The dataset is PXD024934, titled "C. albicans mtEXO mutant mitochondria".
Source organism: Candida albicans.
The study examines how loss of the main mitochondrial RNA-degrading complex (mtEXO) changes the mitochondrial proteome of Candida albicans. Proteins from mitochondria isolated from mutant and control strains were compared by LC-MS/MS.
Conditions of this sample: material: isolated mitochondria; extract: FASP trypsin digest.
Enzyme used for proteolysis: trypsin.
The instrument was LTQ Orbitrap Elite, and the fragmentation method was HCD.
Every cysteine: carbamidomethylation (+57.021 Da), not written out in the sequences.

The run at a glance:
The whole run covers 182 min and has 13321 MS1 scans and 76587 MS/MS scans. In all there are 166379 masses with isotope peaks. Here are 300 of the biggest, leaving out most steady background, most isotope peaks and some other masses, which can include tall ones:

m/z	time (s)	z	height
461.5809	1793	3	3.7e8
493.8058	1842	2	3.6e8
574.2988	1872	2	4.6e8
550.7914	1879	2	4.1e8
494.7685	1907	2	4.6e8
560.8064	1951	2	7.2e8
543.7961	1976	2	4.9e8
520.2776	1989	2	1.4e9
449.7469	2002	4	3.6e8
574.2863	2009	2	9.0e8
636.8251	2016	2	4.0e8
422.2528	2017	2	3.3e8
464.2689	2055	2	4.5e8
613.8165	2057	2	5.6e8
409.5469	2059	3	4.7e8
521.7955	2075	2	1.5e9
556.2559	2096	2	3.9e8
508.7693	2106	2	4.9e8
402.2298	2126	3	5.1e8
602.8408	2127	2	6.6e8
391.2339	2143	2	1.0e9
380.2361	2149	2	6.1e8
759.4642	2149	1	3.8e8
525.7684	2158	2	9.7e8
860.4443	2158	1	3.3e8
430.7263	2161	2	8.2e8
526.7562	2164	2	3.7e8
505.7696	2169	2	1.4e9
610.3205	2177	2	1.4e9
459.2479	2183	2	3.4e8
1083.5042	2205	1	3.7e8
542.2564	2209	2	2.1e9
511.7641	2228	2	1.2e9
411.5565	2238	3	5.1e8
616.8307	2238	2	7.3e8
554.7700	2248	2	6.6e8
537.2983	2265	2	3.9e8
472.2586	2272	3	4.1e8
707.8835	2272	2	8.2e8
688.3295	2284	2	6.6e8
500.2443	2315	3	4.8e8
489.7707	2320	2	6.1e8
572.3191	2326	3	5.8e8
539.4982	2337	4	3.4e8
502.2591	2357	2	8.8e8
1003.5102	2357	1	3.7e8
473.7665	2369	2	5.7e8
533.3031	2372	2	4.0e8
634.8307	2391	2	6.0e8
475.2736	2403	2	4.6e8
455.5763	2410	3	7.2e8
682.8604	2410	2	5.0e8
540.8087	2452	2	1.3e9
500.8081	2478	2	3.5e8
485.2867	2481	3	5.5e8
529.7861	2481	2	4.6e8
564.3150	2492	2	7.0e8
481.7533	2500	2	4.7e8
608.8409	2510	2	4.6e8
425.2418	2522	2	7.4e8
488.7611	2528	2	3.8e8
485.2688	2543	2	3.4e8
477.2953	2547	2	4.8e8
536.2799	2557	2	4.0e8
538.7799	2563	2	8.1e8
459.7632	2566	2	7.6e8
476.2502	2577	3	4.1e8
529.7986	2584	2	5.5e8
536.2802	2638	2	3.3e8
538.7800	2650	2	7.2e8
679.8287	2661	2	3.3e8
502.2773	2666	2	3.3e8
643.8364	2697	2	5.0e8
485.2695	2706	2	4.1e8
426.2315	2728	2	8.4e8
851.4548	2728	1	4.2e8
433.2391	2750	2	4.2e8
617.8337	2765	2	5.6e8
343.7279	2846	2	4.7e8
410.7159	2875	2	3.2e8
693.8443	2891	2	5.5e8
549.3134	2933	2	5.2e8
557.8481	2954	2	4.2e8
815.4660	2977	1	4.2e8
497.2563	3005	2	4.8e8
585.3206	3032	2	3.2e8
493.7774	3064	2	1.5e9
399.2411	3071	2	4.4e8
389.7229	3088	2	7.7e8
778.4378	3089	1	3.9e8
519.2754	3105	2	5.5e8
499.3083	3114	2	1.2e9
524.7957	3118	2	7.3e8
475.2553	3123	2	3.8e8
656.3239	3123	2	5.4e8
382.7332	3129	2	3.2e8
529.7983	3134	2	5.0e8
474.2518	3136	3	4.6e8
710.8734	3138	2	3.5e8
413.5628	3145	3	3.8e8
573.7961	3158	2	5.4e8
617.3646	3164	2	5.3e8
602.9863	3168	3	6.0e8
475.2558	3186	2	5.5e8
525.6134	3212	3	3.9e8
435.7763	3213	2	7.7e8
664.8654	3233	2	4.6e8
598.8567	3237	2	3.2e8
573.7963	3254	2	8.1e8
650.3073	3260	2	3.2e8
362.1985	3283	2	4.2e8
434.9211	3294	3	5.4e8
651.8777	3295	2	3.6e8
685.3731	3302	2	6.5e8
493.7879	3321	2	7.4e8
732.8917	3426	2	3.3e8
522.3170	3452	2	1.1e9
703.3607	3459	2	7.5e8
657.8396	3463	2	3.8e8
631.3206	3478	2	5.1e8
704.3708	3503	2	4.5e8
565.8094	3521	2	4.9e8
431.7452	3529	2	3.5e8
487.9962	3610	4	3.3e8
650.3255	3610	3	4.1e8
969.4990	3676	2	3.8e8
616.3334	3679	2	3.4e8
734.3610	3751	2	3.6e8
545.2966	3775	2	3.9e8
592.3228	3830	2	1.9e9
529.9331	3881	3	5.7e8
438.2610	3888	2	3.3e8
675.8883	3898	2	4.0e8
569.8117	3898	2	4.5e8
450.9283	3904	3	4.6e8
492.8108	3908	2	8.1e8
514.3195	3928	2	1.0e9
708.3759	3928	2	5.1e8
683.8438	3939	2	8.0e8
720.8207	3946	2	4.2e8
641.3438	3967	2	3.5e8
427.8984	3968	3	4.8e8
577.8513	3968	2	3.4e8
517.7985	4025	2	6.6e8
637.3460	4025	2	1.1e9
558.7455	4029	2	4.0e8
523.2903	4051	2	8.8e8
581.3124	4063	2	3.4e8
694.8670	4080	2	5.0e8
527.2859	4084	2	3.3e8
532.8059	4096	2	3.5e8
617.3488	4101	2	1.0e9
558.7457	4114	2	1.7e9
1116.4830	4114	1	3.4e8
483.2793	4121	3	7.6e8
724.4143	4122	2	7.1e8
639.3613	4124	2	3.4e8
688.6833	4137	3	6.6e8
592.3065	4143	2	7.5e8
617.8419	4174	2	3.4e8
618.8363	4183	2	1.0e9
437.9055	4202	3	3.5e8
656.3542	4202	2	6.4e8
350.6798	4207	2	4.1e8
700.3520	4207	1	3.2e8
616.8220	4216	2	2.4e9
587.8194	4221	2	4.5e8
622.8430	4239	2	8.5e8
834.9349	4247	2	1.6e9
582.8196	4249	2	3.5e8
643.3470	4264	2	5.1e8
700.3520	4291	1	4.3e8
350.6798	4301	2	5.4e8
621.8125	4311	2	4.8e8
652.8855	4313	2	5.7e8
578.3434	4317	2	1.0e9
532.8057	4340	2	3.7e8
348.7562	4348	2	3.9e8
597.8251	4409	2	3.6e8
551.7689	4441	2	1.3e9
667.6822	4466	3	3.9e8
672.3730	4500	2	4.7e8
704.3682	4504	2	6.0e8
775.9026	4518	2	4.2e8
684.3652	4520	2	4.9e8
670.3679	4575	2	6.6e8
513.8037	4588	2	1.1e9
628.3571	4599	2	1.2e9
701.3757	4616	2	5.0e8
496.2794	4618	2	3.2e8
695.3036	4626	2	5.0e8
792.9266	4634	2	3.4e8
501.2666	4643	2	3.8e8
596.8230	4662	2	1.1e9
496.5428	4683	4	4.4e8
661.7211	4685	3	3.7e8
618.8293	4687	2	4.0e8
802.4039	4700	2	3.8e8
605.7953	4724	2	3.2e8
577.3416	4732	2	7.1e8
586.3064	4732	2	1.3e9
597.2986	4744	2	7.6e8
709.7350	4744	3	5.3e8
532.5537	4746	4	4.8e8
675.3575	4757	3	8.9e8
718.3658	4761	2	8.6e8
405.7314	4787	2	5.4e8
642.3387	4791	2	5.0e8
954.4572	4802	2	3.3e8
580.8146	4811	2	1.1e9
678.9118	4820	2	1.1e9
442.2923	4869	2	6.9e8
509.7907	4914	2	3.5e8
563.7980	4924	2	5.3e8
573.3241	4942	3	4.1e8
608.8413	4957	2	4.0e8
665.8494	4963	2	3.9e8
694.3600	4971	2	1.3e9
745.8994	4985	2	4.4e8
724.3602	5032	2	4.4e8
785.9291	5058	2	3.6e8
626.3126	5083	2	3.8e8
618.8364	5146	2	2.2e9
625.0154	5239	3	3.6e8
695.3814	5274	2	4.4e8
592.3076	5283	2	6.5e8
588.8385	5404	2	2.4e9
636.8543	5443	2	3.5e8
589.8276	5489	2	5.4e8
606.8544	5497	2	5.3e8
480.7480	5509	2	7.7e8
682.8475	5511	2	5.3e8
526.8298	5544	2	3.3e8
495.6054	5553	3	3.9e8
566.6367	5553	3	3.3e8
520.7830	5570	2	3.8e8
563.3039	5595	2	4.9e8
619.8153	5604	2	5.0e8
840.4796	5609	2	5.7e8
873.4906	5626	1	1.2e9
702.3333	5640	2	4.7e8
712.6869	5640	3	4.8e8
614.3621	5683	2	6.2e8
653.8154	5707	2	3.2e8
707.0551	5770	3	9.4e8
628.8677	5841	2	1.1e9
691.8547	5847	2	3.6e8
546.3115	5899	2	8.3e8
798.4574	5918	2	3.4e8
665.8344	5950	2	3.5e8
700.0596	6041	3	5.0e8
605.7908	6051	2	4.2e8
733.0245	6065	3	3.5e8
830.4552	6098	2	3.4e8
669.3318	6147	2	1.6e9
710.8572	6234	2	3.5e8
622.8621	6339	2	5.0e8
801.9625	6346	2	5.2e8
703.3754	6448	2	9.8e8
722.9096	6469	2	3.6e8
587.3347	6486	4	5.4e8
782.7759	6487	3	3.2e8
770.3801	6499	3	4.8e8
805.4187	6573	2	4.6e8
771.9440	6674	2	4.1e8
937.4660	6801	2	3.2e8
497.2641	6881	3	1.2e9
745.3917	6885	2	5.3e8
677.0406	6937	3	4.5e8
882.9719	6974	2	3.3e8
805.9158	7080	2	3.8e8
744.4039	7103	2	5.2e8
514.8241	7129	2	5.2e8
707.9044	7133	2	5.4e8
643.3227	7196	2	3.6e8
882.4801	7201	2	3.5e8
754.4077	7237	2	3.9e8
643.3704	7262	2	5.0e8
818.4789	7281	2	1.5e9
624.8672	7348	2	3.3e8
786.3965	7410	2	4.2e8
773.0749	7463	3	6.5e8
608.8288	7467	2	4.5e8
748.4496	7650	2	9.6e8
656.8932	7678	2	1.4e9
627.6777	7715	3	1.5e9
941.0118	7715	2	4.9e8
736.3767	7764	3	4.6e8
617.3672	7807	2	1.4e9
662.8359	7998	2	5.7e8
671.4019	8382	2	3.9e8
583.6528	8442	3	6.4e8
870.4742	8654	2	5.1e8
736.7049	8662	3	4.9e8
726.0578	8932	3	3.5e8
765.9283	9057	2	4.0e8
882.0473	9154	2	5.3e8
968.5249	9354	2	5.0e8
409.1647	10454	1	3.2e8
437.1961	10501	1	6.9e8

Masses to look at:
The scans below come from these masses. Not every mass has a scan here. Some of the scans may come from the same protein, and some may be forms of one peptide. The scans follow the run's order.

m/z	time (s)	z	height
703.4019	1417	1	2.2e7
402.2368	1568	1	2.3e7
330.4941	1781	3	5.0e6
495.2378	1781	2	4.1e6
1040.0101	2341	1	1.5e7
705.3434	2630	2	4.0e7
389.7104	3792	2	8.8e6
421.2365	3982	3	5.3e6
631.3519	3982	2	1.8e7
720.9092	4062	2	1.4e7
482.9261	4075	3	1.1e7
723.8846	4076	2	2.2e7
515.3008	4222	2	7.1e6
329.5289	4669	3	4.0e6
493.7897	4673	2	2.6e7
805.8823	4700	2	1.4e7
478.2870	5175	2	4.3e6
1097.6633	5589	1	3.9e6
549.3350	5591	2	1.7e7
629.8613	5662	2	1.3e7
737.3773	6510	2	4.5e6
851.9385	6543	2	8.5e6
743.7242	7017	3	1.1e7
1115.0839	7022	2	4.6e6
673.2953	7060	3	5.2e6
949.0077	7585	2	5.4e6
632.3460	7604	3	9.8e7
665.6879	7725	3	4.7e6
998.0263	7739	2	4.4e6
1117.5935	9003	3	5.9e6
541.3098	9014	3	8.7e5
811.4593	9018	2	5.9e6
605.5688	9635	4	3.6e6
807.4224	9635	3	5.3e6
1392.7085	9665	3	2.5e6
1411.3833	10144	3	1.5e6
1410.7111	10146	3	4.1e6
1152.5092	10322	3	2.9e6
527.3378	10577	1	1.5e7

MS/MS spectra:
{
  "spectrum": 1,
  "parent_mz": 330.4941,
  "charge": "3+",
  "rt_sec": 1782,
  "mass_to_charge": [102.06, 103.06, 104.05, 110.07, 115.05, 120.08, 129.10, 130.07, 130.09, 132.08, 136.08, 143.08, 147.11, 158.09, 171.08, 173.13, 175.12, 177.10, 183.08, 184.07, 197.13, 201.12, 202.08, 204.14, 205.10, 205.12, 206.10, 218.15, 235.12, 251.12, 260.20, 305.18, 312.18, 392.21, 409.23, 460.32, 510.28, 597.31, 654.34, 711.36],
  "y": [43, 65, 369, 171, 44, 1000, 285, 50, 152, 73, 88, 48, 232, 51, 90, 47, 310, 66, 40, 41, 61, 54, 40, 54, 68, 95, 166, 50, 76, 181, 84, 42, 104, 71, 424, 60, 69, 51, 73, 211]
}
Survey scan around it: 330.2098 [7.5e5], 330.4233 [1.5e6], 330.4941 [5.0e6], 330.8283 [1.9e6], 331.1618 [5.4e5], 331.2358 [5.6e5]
Ranking:
  MFGGSTPHR 0.99
Peak assignments:
175.12	y1
312.18	y2
409.23	y3
205.12	y3(2+)
510.28	y4
597.31	y5
654.34	y6
711.36	y7
158.09	y1-17
392.21	y3-17
251.12	a2
115.05	internal GG
177.10	internal FG-28
184.07	internal GGS-18
202.08	internal GGS
205.10	internal FG
235.12	internal PH
104.05	M immonium
110.07	H immonium
120.08	F immonium

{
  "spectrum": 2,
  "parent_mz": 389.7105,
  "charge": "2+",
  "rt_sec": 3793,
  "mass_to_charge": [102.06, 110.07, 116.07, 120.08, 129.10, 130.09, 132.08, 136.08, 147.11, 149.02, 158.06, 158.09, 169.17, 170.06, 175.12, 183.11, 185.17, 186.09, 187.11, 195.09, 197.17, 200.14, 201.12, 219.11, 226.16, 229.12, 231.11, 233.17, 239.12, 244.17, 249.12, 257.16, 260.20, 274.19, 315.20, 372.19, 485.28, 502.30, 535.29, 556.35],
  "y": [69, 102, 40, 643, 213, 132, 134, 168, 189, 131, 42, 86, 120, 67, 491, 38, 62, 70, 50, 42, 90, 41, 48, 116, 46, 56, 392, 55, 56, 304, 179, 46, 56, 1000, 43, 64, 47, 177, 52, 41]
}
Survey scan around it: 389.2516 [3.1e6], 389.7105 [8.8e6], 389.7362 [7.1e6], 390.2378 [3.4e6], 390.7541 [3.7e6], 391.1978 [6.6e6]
Ranking: no reliable match

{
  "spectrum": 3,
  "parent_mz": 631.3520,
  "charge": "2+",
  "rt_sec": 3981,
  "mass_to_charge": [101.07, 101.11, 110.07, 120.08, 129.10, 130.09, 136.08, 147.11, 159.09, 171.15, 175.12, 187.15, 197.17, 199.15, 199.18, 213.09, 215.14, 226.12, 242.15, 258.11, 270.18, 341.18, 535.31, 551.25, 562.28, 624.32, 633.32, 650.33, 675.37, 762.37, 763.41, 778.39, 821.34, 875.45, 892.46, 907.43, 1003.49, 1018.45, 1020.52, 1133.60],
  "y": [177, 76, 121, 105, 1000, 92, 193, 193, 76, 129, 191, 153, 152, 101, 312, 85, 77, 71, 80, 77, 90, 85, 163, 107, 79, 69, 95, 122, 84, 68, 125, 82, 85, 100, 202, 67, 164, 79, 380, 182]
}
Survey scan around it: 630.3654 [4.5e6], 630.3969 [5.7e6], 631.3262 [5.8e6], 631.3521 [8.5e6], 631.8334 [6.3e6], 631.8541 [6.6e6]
Ranking:
  KIQEIDNVFR 0.99
Peak assignments:
175.12	y1
535.31	y4
650.33	y5
763.41	y6
892.46	y7
1020.52	y8
1133.60	y9
1003.49	y8-17
101.11	a1
101.07	Q immonium
120.08	F immonium

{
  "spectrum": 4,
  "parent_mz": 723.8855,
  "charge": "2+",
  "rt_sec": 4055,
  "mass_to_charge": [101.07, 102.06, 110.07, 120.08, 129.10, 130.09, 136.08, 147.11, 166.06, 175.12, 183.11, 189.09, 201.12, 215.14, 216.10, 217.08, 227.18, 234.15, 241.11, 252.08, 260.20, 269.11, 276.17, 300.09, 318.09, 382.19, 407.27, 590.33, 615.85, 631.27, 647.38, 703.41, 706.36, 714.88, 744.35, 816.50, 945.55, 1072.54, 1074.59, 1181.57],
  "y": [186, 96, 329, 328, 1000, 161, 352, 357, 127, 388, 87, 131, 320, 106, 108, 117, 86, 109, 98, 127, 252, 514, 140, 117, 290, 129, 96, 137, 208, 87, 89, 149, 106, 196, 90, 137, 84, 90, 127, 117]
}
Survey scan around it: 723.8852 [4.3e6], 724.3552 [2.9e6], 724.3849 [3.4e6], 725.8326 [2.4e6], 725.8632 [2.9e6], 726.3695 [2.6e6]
Ranking:
  SEREEILSQLSR 0.99
Peak assignments:
175.12	y1
590.33	y5
703.41	y6
816.50	y7
945.55	y8
1074.59	y9
615.85	y10(2+)
217.08	b2
631.27	b5
744.35	b6
1072.54	b9
189.09	a2
714.88	prec-18(2+)
101.07	Q immonium
102.06	E immonium

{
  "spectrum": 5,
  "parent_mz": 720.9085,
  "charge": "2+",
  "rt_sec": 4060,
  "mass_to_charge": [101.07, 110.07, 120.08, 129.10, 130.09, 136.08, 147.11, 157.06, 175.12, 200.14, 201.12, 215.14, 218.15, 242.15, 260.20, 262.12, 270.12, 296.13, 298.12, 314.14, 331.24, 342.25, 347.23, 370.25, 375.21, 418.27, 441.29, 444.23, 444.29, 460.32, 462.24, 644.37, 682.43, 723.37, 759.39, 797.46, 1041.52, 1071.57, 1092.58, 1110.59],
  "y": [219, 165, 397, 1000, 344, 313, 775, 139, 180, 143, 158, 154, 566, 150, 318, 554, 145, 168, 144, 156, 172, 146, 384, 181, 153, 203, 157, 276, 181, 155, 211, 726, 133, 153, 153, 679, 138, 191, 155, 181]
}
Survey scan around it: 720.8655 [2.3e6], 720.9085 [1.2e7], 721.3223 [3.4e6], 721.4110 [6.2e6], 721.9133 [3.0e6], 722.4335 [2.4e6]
Ranking:
  KGALAQIDPESIAK 0.99
Peak assignments:
147.11	y1
218.15	y2
331.24	y3
418.27	y4
644.37	y6
759.39	y7
1071.57	y10
370.25	b4
441.29	b5
682.43	b7
797.46	b8
1110.59	b11
129.10	y1-18
130.09	y1-17
200.14	y2-18
201.12	y2-17
1092.58	b11-18
342.25	a4
242.15	internal QI
296.13	internal PES-18
314.14	internal PES
101.07	Q immonium

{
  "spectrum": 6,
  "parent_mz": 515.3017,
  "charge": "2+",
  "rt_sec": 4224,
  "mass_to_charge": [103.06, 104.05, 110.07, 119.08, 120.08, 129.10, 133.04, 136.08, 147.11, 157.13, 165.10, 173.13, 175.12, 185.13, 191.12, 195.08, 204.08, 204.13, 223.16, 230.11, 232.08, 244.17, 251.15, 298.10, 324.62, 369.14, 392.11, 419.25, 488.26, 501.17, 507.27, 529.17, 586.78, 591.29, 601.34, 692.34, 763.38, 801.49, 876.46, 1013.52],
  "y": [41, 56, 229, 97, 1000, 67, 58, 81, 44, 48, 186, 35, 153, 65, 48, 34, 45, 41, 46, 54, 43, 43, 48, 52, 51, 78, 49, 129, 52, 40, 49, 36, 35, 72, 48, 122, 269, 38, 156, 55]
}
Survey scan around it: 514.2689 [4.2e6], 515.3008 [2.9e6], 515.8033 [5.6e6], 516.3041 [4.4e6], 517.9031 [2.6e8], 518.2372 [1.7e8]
Ranking:
  LAMLIAGANR 0.70
Peak assignments:
175.12	y1
488.26	y5
601.34	y6
185.13	b2
157.13	a2
104.05	M immonium

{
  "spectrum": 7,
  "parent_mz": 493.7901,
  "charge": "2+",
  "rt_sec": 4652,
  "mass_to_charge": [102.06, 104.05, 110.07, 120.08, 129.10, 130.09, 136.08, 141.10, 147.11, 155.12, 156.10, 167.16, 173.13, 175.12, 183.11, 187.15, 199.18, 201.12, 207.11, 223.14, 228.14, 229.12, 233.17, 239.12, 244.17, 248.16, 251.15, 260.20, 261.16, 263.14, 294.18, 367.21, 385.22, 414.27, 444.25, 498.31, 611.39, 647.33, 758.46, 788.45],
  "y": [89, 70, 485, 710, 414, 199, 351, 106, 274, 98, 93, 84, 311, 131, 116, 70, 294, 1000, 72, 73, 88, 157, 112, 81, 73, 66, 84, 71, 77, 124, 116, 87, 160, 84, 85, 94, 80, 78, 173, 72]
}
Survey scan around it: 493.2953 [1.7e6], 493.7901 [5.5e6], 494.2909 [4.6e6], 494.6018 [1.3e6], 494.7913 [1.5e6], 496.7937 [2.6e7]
Ranking:
  DIFLIHTK 0.99
Peak assignments:
147.11	y1
248.16	y2
385.22	y3
498.31	y4
611.39	y5
758.46	y6
229.12	b2
129.10	y1-18
130.09	y1-17
367.21	y3-18
201.12	a2
233.17	internal IF-28
239.12	internal HT
251.15	internal IH
261.16	internal IF
110.07	H immonium
120.08	F immonium

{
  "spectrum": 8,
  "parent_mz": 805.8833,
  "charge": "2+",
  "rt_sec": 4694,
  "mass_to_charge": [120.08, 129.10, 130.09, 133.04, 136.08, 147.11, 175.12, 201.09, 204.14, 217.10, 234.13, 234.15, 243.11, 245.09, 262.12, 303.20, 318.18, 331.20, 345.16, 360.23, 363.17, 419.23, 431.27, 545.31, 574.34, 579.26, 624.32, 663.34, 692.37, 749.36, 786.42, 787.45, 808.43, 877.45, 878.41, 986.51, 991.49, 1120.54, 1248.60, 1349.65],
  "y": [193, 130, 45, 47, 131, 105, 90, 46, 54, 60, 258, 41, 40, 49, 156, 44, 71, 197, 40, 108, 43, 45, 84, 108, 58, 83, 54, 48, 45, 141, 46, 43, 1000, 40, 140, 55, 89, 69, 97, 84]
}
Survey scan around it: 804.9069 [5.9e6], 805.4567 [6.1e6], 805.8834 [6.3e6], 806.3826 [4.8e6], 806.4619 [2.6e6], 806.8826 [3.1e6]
Ranking:
  NFTGAEIEGLCNSAK 0.99
Peak assignments:
147.11	y1
419.23	y4
579.26	y5
749.36	y7
878.41	y8
991.49	y9
1120.54	y10
1248.60	y12
1349.65	y13
262.12	b2
363.17	b3
129.10	y1-18
130.09	y1-17
245.09	b2-17
345.16	b3-18
234.13	a2
120.08	F immonium
133.04	C(cam) immonium

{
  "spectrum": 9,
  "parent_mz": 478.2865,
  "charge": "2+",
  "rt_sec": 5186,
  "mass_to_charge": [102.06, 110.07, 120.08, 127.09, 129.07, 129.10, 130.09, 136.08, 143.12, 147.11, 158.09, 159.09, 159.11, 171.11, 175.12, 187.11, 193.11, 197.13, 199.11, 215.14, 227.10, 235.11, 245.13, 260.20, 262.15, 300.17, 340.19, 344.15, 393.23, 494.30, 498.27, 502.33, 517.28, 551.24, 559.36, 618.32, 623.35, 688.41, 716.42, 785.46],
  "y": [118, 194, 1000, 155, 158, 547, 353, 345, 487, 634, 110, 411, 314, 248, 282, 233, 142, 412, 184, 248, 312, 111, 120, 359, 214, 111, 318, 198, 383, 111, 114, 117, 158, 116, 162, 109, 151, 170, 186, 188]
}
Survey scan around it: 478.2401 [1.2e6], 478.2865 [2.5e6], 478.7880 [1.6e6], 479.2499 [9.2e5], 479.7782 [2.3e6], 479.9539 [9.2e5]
Ranking:
  VAPELWLK 0.99
Peak assignments:
147.11	y1
260.20	y2
559.36	y4
688.41	y5
785.46	y6
393.23	y6(2+)
171.11	b2
129.10	y1-18
130.09	y1-17
143.12	a2
340.19	internal PEL
102.06	E immonium
159.09	W immonium

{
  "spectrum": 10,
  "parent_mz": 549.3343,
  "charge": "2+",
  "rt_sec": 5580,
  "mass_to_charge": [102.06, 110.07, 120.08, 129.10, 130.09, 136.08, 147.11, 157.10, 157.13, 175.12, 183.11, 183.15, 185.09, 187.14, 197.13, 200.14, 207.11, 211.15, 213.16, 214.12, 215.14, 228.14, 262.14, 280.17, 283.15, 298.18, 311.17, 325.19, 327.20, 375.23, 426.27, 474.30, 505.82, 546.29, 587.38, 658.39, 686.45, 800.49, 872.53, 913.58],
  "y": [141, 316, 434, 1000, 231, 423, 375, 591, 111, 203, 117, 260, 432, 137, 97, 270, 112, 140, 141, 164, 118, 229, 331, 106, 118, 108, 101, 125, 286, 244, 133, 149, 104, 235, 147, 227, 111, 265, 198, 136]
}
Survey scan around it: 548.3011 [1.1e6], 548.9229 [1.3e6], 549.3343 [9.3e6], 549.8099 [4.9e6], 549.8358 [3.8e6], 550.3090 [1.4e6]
Ranking:
  SPLNVLVIDK 0.99
Peak assignments:
147.11	y1
262.14	y2
375.23	y3
474.30	y4
587.38	y5
686.45	y6
800.49	y7
913.58	y8
505.82	y9(2+)
185.09	b2
298.18	b3
129.10	y1-18
130.09	y1-17
280.17	b3-18
157.10	a2
325.19	internal PLN
327.20	internal LNV
426.27	internal NVLV

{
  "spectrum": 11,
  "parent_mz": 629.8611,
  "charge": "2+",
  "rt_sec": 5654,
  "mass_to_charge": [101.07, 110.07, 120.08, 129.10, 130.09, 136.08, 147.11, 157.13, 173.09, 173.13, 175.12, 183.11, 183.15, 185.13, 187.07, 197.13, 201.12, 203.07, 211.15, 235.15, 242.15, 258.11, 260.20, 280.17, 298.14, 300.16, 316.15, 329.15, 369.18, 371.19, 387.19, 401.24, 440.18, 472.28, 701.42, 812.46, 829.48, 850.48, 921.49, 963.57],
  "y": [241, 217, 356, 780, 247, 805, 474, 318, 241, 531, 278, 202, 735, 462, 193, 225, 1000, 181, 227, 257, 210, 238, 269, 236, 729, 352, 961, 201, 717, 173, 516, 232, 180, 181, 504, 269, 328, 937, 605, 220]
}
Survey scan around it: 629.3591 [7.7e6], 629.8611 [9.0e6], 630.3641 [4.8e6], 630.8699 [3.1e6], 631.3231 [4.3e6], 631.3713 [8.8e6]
Ranking:
  LSDIQAAADIIK at M+1 0.90
Peak assignments:
147.11	y1
260.20	y2
701.42	y7
829.48	y8
201.12	b2
316.15	b3
129.10	y1-18
130.09	y1-17
812.46	y8-17
183.11	b2-18
298.14	b3-18
173.13	a2
258.11	internal AAD
300.16	internal ADI
329.15	internal AAAD
371.19	internal AADI
101.07	Q immonium

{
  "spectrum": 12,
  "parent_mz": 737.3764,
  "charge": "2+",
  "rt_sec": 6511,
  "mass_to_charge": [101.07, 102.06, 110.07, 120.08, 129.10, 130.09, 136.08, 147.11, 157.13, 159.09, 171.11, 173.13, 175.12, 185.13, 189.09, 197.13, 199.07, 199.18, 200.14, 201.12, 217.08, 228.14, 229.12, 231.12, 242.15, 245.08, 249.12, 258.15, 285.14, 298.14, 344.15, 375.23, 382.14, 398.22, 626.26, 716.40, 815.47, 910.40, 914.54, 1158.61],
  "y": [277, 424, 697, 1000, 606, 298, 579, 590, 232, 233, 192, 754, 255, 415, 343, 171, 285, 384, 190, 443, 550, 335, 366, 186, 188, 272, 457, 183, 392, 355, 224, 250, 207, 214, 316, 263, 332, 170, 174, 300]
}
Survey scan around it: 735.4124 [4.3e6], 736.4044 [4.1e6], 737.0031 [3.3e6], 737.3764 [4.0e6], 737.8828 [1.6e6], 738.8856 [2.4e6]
Ranking:
  DTVDEVVNNIVEK 0.99
Peak assignments:
147.11	y1
375.23	y3
716.40	y6
815.47	y7
914.54	y8
1158.61	y10
217.08	b2
129.10	y1-18
130.09	y1-17
258.15	y2-18
199.07	b2-18
298.14	b3-18
189.09	a2
344.15	internal VDE
102.06	E immonium

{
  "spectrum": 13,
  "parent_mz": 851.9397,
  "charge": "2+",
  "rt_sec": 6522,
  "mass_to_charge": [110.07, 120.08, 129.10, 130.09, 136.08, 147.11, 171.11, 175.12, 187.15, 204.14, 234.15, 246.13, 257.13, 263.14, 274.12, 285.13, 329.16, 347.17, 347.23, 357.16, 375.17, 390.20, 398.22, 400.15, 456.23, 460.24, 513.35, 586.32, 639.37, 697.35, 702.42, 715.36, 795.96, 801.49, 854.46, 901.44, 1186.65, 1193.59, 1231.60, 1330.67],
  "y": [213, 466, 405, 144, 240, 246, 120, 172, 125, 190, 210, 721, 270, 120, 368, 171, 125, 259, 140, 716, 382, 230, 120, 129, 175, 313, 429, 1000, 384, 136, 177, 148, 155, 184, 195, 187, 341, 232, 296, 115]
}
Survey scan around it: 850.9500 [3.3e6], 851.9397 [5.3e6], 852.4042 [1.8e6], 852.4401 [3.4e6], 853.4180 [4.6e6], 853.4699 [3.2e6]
Ranking:
  SDGTGVGDNVVNQLLSK 0.90
Peak assignments:
147.11	y1
234.15	y2
347.23	y3
702.42	y6
801.49	y7
1186.65	y11
129.10	y1-18
130.09	y1-17
400.15	b5-18

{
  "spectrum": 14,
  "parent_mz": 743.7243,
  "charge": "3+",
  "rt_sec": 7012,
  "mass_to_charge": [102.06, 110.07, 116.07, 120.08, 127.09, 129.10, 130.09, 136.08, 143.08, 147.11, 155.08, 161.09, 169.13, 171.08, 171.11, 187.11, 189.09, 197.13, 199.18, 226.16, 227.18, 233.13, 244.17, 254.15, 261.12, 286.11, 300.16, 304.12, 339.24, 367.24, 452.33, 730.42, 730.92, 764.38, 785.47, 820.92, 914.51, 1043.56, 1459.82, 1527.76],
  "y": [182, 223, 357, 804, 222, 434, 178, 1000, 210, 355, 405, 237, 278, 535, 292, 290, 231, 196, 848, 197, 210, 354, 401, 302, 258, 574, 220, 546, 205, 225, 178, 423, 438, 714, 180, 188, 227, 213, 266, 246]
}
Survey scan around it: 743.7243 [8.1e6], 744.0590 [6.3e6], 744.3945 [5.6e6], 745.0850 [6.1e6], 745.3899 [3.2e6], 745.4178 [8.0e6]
Ranking:
  STDVGFYPYEGSIINLTKPK 0.90
Peak assignments:
147.11	y1
244.17	y2
1459.82	y13
730.42	y13(2+)
189.09	b2
304.12	b3
129.10	y1-18
130.09	y1-17
226.16	y2-18
171.08	b2-18
286.11	b3-18
161.09	a2
199.18	internal II-28
227.18	internal II
233.13	internal YP-28
261.12	internal YP
102.06	E immonium
120.08	F immonium
136.08	Y immonium
730.92	y13(2+)+i

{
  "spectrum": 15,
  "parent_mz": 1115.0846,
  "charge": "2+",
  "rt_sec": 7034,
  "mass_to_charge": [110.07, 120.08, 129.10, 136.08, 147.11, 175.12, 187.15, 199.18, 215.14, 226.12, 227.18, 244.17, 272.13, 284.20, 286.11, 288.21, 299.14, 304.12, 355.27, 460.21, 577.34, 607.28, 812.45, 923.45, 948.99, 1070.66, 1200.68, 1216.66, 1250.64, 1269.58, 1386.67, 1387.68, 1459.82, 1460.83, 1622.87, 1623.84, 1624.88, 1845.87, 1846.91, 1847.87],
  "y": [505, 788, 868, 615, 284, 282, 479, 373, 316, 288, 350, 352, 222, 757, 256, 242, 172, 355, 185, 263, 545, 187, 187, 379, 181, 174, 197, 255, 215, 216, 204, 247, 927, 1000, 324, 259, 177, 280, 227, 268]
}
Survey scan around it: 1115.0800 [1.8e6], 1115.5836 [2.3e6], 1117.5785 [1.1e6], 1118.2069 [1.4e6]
Same neutral mass as scan 14, at another charge and at about the same time. Recurring here: that scan's b3, y1, y2 and y13.
Ranking:
  STDVGFYPYEGSIINLTKPK 0.90
Peak assignments:
147.11	y1
244.17	y2
1070.66	y10
1459.82	y13
304.12	b3
607.28	b6
129.10	y1-18
286.11	b3-18
272.13	internal DVG
120.08	F immonium
136.08	Y immonium
1460.83	y13+i

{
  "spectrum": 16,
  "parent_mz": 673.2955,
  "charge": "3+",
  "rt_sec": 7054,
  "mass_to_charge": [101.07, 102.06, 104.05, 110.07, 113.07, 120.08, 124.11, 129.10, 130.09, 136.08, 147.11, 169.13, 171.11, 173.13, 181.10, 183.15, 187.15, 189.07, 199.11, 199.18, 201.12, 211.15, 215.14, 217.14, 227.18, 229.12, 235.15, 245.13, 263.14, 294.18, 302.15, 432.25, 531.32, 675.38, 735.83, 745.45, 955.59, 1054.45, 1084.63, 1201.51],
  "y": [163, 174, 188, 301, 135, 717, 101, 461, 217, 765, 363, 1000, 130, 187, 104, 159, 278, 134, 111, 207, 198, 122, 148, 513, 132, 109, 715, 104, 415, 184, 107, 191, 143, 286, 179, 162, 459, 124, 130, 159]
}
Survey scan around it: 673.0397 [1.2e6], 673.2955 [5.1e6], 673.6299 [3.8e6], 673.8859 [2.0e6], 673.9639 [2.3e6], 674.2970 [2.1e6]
Ranking:
  LMGMDPTAFNDCHSFFK 0.90
Peak assignments:
147.11	y1
294.18	y2
1054.45	y8
1201.51	y9
735.83	y12(2+)
245.13	b2
302.15	b3
129.10	y1-18
130.09	y1-17
217.14	a2
104.05	M immonium
110.07	H immonium
120.08	F immonium
Likely co-fragmented peptide: VYEPLTLVGLDK (2+, m/z 673.89): b2 263.14, y4 432.25, y5 531.32, y7 745.45, y9 955.59, y10 1084.63

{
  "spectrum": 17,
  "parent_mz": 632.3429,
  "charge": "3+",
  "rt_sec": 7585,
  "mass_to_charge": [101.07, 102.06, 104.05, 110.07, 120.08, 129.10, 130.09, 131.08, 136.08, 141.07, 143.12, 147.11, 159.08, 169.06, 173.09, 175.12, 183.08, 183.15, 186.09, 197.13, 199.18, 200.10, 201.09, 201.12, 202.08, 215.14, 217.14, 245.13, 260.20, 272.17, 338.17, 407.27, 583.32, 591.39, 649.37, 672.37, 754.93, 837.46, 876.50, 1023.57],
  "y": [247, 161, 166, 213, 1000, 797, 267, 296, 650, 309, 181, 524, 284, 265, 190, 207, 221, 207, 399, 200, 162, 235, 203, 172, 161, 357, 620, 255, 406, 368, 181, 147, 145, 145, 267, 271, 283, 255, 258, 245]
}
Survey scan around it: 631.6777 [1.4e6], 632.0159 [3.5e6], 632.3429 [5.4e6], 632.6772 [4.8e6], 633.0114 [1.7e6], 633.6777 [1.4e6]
Ranking:
  ANSNPINHDELVALFLK 0.90
Peak assignments:
147.11	y1
260.20	y2
407.27	y3
591.39	y5
754.93	y13(2+)
186.09	b2
129.10	y1-18
130.09	y1-17
169.06	b2-17
102.06	E immonium
110.07	H immonium
120.08	F immonium

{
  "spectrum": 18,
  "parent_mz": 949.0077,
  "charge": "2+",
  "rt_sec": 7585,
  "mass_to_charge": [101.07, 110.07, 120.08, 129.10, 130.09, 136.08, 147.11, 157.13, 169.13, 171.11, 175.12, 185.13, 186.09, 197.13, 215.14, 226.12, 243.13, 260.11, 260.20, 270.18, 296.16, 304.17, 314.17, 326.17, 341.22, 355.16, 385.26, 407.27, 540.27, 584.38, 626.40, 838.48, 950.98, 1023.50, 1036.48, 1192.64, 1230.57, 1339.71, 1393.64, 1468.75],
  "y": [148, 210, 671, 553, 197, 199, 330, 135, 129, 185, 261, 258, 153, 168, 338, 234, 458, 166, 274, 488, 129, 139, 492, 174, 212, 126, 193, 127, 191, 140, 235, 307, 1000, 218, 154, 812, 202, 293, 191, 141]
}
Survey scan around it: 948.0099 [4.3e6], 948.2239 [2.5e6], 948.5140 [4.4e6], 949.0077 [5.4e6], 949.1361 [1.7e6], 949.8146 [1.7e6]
Ranking:
  TLHDHM[+15.9949]SLLRRIMEK at M+1 0.25
  ANSNPINHDELVALFLK at M+2 0.15
  ANSNPIN[+0.9840]HDELVALFLK at M+1 0.10
Peak assignments for the first candidate:
147.11	y1
215.14	b2
129.10	y1-18
130.09	y1-17
197.13	b2-18
110.07	H immonium

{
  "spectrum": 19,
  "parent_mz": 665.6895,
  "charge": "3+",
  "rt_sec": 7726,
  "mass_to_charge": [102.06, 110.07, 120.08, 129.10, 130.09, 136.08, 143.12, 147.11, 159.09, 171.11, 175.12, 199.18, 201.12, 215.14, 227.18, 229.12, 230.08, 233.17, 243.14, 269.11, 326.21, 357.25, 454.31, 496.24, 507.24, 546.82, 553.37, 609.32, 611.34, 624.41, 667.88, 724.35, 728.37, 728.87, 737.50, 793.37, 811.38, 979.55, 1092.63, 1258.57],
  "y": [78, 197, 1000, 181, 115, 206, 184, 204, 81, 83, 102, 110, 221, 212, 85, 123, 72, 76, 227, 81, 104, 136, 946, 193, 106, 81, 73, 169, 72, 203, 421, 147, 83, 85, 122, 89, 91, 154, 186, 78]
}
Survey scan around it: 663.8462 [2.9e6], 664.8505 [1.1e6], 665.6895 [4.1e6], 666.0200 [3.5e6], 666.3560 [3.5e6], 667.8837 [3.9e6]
Ranking:
  HMNLIDSFNDAIAVPPIK 0.99
Peak assignments:
147.11	y1
357.25	y3
454.31	y4
553.37	y5
624.41	y6
737.50	y7
269.11	b2
496.24	b4
609.32	b5
724.35	b6
811.38	b7
1258.57	b11
129.10	y1-18
130.09	y1-17
793.37	b7-18
143.12	internal AV-28
171.11	internal AV
199.18	internal LI-28
201.12	internal ID-28
227.18	internal LI
229.12	internal ID
230.08	internal ND
110.07	H immonium
120.08	F immonium

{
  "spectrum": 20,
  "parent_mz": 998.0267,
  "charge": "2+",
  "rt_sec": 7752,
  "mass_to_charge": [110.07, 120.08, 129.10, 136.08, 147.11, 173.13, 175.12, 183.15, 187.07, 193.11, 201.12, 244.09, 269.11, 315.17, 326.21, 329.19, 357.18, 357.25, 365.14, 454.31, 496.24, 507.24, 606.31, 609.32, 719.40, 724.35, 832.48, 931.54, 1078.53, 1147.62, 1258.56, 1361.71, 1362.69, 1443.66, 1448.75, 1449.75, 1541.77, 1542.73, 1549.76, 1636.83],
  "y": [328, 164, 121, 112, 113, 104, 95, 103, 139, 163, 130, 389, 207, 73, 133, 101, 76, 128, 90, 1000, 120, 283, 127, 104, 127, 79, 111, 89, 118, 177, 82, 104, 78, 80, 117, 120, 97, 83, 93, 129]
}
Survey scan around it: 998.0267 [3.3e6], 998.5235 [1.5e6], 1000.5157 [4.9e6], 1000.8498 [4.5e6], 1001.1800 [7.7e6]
The same neutral mass as scan 19, in a different charge state and at about the same time. Shared peaks include scan 19's b2, b4, b5, b6, b11, y1, y3 and y4.
Ranking:
  HMNLIDSFNDAIAVPPIK 0.90
Peak assignments:
147.11	y1
357.25	y3
454.31	y4
269.11	b2
496.24	b4
609.32	b5
724.35	b6
1258.56	b11
129.10	y1-18
365.14	b3-18
187.07	internal DA
110.07	H immonium
120.08	F immonium

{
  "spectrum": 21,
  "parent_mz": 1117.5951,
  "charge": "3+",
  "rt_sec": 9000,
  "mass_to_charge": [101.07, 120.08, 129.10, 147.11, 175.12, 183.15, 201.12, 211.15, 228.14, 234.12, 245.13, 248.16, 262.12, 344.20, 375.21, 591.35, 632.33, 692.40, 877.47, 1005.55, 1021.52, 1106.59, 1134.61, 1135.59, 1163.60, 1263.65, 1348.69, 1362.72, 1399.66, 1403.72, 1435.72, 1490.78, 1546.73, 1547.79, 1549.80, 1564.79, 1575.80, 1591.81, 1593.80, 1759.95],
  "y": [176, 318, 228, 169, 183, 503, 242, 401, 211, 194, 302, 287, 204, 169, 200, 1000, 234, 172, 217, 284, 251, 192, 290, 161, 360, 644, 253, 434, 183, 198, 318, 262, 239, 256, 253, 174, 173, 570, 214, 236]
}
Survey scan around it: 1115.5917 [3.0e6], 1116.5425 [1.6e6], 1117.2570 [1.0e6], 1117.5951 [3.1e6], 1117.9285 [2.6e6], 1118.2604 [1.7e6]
Ranking:
  NFLLDRDFLEVQTPILSGQGTGANATPFVTK at M+1 0.99
Peak assignments:
147.11	y1
248.16	y2
591.35	y5
692.40	y6
877.47	y8
1005.55	y10
1106.59	y11
1163.60	y12
1348.69	y14
1435.72	y15
262.12	b2
375.21	b3
1021.52	b8
1134.61	b9
1263.65	b10
632.33	b10(2+)
1362.72	b11
1490.78	b12
1591.81	b13
129.10	y1-18
1593.80	b30-17(2+)
234.12	a2
183.15	internal PI-28
201.12	internal LS
211.15	internal PI
228.14	internal VQ
245.13	internal PF
344.20	internal PFV
101.07	Q immonium
120.08	F immonium

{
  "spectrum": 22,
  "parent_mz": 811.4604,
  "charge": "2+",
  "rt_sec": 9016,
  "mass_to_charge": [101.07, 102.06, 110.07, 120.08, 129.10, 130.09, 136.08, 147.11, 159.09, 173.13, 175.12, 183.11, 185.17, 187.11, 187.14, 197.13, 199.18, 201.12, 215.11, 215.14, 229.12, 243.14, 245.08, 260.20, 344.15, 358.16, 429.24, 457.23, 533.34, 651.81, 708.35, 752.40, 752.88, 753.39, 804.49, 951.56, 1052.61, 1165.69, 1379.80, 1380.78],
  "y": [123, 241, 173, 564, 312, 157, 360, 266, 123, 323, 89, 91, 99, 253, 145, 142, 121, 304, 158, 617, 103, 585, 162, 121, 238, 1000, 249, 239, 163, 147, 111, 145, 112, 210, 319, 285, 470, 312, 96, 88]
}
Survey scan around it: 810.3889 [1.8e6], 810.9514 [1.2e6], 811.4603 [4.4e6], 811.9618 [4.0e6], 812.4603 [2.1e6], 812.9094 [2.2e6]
Ranking:
  IEDVLTFGTLSSVLK 0.99
Peak assignments:
147.11	y1
260.20	y2
533.34	y5
804.49	y8
951.56	y9
1052.61	y10
1165.69	y11
243.14	b2
358.16	b3
457.23	b4
129.10	y1-18
130.09	y1-17
215.14	a2
429.24	a4
173.13	internal LS-28
183.11	internal LS-18
187.11	internal SV
201.12	internal LS
215.11	internal DV
245.08	internal ED
344.15	internal EDV
102.06	E immonium
120.08	F immonium

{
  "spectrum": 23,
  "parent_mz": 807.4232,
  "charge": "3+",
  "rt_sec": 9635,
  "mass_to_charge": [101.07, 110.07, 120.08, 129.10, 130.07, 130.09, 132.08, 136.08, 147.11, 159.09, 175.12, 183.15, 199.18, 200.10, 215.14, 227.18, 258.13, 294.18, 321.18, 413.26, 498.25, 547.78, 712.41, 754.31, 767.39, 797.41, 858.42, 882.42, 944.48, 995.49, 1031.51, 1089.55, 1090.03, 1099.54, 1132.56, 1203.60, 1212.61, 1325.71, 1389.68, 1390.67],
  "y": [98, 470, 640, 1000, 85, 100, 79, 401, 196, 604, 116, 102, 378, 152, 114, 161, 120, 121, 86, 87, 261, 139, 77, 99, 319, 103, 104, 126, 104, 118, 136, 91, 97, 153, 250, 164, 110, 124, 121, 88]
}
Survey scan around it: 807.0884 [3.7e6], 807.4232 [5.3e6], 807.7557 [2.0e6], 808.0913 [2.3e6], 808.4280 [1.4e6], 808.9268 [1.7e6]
Ranking:
  LKGEDSDLHVIIFDELDSVFK at M+1 0.90
Peak assignments:
147.11	y1
294.18	y2
1099.54	y9
1212.61	y10
1325.71	y11
1089.55	y19(2+)
858.42	b8
995.49	b9
498.25	b9(2+)
547.78	b10(2+)
129.10	y1-18
130.09	y1-17
110.07	H immonium
120.08	F immonium

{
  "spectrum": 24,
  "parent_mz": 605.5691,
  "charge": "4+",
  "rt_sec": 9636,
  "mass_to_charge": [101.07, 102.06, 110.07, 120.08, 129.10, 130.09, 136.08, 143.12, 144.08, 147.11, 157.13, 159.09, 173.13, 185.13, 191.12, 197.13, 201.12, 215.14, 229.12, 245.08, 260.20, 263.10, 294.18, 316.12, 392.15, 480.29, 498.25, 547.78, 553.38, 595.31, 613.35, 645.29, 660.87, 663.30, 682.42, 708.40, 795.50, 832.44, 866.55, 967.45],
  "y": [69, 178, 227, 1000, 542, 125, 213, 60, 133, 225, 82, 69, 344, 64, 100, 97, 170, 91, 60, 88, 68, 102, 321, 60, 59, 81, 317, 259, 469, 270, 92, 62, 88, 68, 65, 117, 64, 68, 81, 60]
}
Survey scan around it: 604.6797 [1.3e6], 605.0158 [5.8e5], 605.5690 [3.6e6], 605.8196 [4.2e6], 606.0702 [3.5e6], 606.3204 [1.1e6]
Ranking:
  LKGEDSDLHVIIFDELDSVFK 0.90
Peak assignments:
147.11	y1
294.18	y2
197.13	y3(2+)
480.29	y4
595.31	y5
708.40	y6
498.25	b9(2+)
547.78	b10(2+)
660.87	b12(2+)
129.10	y1-18
130.09	y1-17
229.12	internal DL
245.08	internal ED
263.10	internal FD
392.15	internal FDE
102.06	E immonium
110.07	H immonium
120.08	F immonium
Likely co-fragmented peptide: TVFDEAIVAALEPPVIK (3+, m/z 604.68): b2 201.12, y2 260.20, y5 553.38, b6 663.30, y6 682.42, y7 795.50, y8 866.55

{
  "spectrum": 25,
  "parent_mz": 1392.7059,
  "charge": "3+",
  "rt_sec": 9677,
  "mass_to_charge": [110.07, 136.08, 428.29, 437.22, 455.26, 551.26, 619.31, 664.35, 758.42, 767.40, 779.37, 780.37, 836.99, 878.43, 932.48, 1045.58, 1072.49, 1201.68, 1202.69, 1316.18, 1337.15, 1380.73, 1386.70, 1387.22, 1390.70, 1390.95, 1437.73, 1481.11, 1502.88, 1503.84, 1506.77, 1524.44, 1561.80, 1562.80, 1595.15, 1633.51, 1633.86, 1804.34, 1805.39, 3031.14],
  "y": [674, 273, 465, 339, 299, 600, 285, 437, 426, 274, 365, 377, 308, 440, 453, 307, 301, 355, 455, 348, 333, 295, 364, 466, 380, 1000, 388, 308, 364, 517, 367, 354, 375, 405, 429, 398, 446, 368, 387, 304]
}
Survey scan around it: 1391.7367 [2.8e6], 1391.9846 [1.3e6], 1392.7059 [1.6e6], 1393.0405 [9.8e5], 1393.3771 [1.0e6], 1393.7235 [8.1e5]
Ranking:
  LLNNLSEIYLESICSEHPN[+0.9840]TPVFIYNQPEIMSPLAK at M+1 0.50
  LLNNLSEIYLESICSEHPNTPVFIYNQPEIMSPLAK at M+2 0.05
A deamidated peptide is hard to tell from a heavier isotope of the unmodified one.
Peak assignments for the first candidate:
428.29	y4
1390.70	y12
1337.15	y23(2+)
1804.34	y31(2+)
455.26	b4
767.40	b7-17
1386.70	prec-17(3+)
110.07	H immonium
136.08	Y immonium

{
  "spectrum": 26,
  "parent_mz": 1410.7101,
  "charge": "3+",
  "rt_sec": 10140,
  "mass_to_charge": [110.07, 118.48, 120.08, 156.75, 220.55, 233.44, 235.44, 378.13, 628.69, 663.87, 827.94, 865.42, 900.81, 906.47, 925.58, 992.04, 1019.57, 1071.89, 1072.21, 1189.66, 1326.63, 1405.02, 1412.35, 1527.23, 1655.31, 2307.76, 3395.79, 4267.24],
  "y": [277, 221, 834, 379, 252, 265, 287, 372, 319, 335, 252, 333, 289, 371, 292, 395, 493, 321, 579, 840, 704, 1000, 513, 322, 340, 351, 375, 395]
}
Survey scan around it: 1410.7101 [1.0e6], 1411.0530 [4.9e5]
Ranking:
  DDFLLALNDIRPAFGTDEEDLSQQAQHGIIQFNQTIR at M+1 0.40
  DDFLLALNDIRPAFGTDEEDLSQQAQ[+0.9840]HGIIQFNQTIR 0.05
  DDFLLALNDIRPAFGTDEEDLSQQ[+0.9840]AQHGIIQFNQTIR 0.05
A deamidated peptide is hard to tell from a heavier isotope of the unmodified one.
Peak assignments for the first candidate:
1019.57	y8
1189.66	y10
663.87	y11(2+)
378.13	b3
1655.31	y29-18(2+)
110.07	H immonium
120.08	F immonium

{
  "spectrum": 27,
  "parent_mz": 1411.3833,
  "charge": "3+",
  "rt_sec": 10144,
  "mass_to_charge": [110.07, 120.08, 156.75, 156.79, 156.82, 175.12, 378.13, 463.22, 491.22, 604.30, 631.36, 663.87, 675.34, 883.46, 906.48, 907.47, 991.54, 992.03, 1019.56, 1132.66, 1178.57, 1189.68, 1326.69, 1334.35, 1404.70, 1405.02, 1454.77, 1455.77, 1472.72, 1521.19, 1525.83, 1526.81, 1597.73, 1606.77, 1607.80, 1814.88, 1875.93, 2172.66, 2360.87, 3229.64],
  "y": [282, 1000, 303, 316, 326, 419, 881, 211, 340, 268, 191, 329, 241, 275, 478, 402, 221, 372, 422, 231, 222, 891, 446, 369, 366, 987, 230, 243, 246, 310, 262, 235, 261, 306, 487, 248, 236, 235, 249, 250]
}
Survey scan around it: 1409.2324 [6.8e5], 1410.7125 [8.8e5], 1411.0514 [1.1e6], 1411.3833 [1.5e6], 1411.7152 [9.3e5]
Ranking:
  DDFLLALNDIRPAFGTDEEDLSQQAQ[+0.9840]HGIIQFNQTIR at M+2 0.65
  DDFLLALN[+0.9840]DIRPAFGTDEEDLSQQAQHGIIQFNQTIR at M+2 0.10
  DDFLLALNDIRPAFGTDEEDLSQQAQHGIIQFNQTIR at M+3 0.05
A deamidated peptide is hard to tell from a heavier isotope of the unmodified one.
Peak assignments for the first candidate:
175.12	y1
631.36	y5
906.48	y7
1019.56	y8
1132.66	y9
1189.68	y10
663.87	y11(2+)
1455.77	y12
1526.81	y13
992.03	y17(2+)
1178.57	y20(2+)
1472.72	y26(2+)
378.13	b3
491.22	b4
604.30	b5
675.34	b6
1454.77	b13
883.46	y15-17(2+)
463.22	a4
1404.70	prec-18(3+)
1405.02	prec-17(3+)
110.07	H immonium
120.08	F immonium

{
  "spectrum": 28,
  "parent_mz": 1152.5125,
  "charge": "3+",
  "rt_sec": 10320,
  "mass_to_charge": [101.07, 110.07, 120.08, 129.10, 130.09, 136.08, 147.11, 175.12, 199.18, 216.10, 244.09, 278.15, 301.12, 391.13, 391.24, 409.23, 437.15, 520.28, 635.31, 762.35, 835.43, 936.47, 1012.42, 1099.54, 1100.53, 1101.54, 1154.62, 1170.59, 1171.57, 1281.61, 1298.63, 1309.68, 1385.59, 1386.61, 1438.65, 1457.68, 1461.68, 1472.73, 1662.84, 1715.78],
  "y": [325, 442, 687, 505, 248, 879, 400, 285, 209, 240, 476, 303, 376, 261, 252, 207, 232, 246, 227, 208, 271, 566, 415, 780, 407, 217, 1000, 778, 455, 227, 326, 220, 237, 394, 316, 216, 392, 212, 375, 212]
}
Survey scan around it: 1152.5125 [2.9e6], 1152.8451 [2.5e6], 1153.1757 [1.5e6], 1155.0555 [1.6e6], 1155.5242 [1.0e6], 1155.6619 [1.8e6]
Ranking:
  NEGIDMTHNPEFATCEFYQAYTSLDELMK at M+1 0.99
Peak assignments:
147.11	y1
278.15	y2
391.24	y3
520.28	y4
635.31	y5
835.43	y7
936.47	y8
1099.54	y9
1170.59	y10
1298.63	y11
244.09	b2
301.12	b3
1012.42	b9
1385.59	b12
129.10	y1-18
130.09	y1-17
1281.61	y11-17
216.10	a2
391.13	internal TCE
437.15	internal CEF
101.07	Q immonium
110.07	H immonium
120.08	F immonium
136.08	Y immonium

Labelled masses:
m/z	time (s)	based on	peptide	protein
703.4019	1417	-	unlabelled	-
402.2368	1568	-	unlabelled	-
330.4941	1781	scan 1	MFGGSTPHR	SEC18
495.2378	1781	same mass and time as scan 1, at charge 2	MFGGSTPHR	SEC18
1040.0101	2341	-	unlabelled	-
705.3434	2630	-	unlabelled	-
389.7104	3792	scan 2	unlabelled	-
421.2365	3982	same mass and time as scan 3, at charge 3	KIQEIDNVFR	SEC18
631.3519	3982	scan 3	KIQEIDNVFR	SEC18
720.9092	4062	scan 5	KGALAQIDPESIAK	SEC18
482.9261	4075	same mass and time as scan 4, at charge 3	SEREEILSQLSR	SEC18
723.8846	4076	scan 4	SEREEILSQLSR	SEC18
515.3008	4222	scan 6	LAMLIAGANR (uncertain)	MSK1, if the peptide is right
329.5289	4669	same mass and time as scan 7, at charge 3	DIFLIHTK	SEC18
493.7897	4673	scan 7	DIFLIHTK	SEC18
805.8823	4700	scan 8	NFTGAEIEGLCNSAK	SEC18
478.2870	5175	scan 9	VAPELWLK	MSK1
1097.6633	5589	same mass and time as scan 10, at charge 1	SPLNVLVIDK	SEC18
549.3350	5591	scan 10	SPLNVLVIDK	SEC18
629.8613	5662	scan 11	LSDIQAAADIIK at M+1	-
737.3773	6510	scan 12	DTVDEVVNNIVEK	SEC18
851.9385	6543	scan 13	SDGTGVGDNVVNQLLSK	SEC18
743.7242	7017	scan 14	STDVGFYPYEGSIINLTKPK	SEC18
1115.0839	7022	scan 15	STDVGFYPYEGSIINLTKPK	SEC18
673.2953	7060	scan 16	LMGMDPTAFNDCHSFFK	MSK1
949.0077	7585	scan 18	TLHDHM[+15.9949]SLLRRIMEK at M+1 (only a guess)	-
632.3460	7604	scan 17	ANSNPINHDELVALFLK	SEC18
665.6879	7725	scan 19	HMNLIDSFNDAIAVPPIK	SEC18
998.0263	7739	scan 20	HMNLIDSFNDAIAVPPIK	SEC18
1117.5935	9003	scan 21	NFLLDRDFLEVQTPILSGQGTGANATPFVTK at M+1	MSK1
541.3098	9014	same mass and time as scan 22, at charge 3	IEDVLTFGTLSSVLK	MSK1
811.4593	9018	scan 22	IEDVLTFGTLSSVLK	MSK1
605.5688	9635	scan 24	LKGEDSDLHVIIFDELDSVFK	SEC18
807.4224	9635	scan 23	LKGEDSDLHVIIFDELDSVFK at M+1	SEC18
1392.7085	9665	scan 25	LLNNLSEIYLESICSEHPN[+0.9840]TPVFIYNQPEIMSPLAK at M+1 (uncertain)	MSK1, if the peptide is right
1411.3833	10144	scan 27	DDFLLALNDIRPAFGTDEEDLSQQAQ[+0.9840]HGIIQFNQTIR at M+2 (uncertain)	SEC18
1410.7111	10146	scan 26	DDFLLALNDIRPAFGTDEEDLSQQAQHGIIQFNQTIR at M+1 (only a guess)	SEC18, if the peptide is right
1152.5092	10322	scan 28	NEGIDMTHNPEFATCEFYQAYTSLDELMK at M+1	MSK1
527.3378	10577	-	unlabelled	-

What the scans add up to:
- Scans 1, 3, 4, 5, 7, 8, 10, 12, 13, 14, 15, 17, 19, 20, 23, 24 and 27: 14 peptides of Vesicular-fusion protein SEC18 (SEC18, P34732). These scans cover residues 151-167, 225-244, 250-258, 372-392, 399-415, 463-470, 493-507, 517-530, 536-572, 638-647, 652-661, 711-728, 746-757 and 779-791 of its 794 residues. Scan 26 may belong here too.
- Scans 9, 16, 21, 22 and 28: 5 peptides of Lysyl-tRNA synthetase (MSK1, A0A1D8PQY7). These scans cover residues 136-152, 229-259, 269-276, 295-323 and 520-534 of its 535 residues. Scans 6 and 25 may belong here too.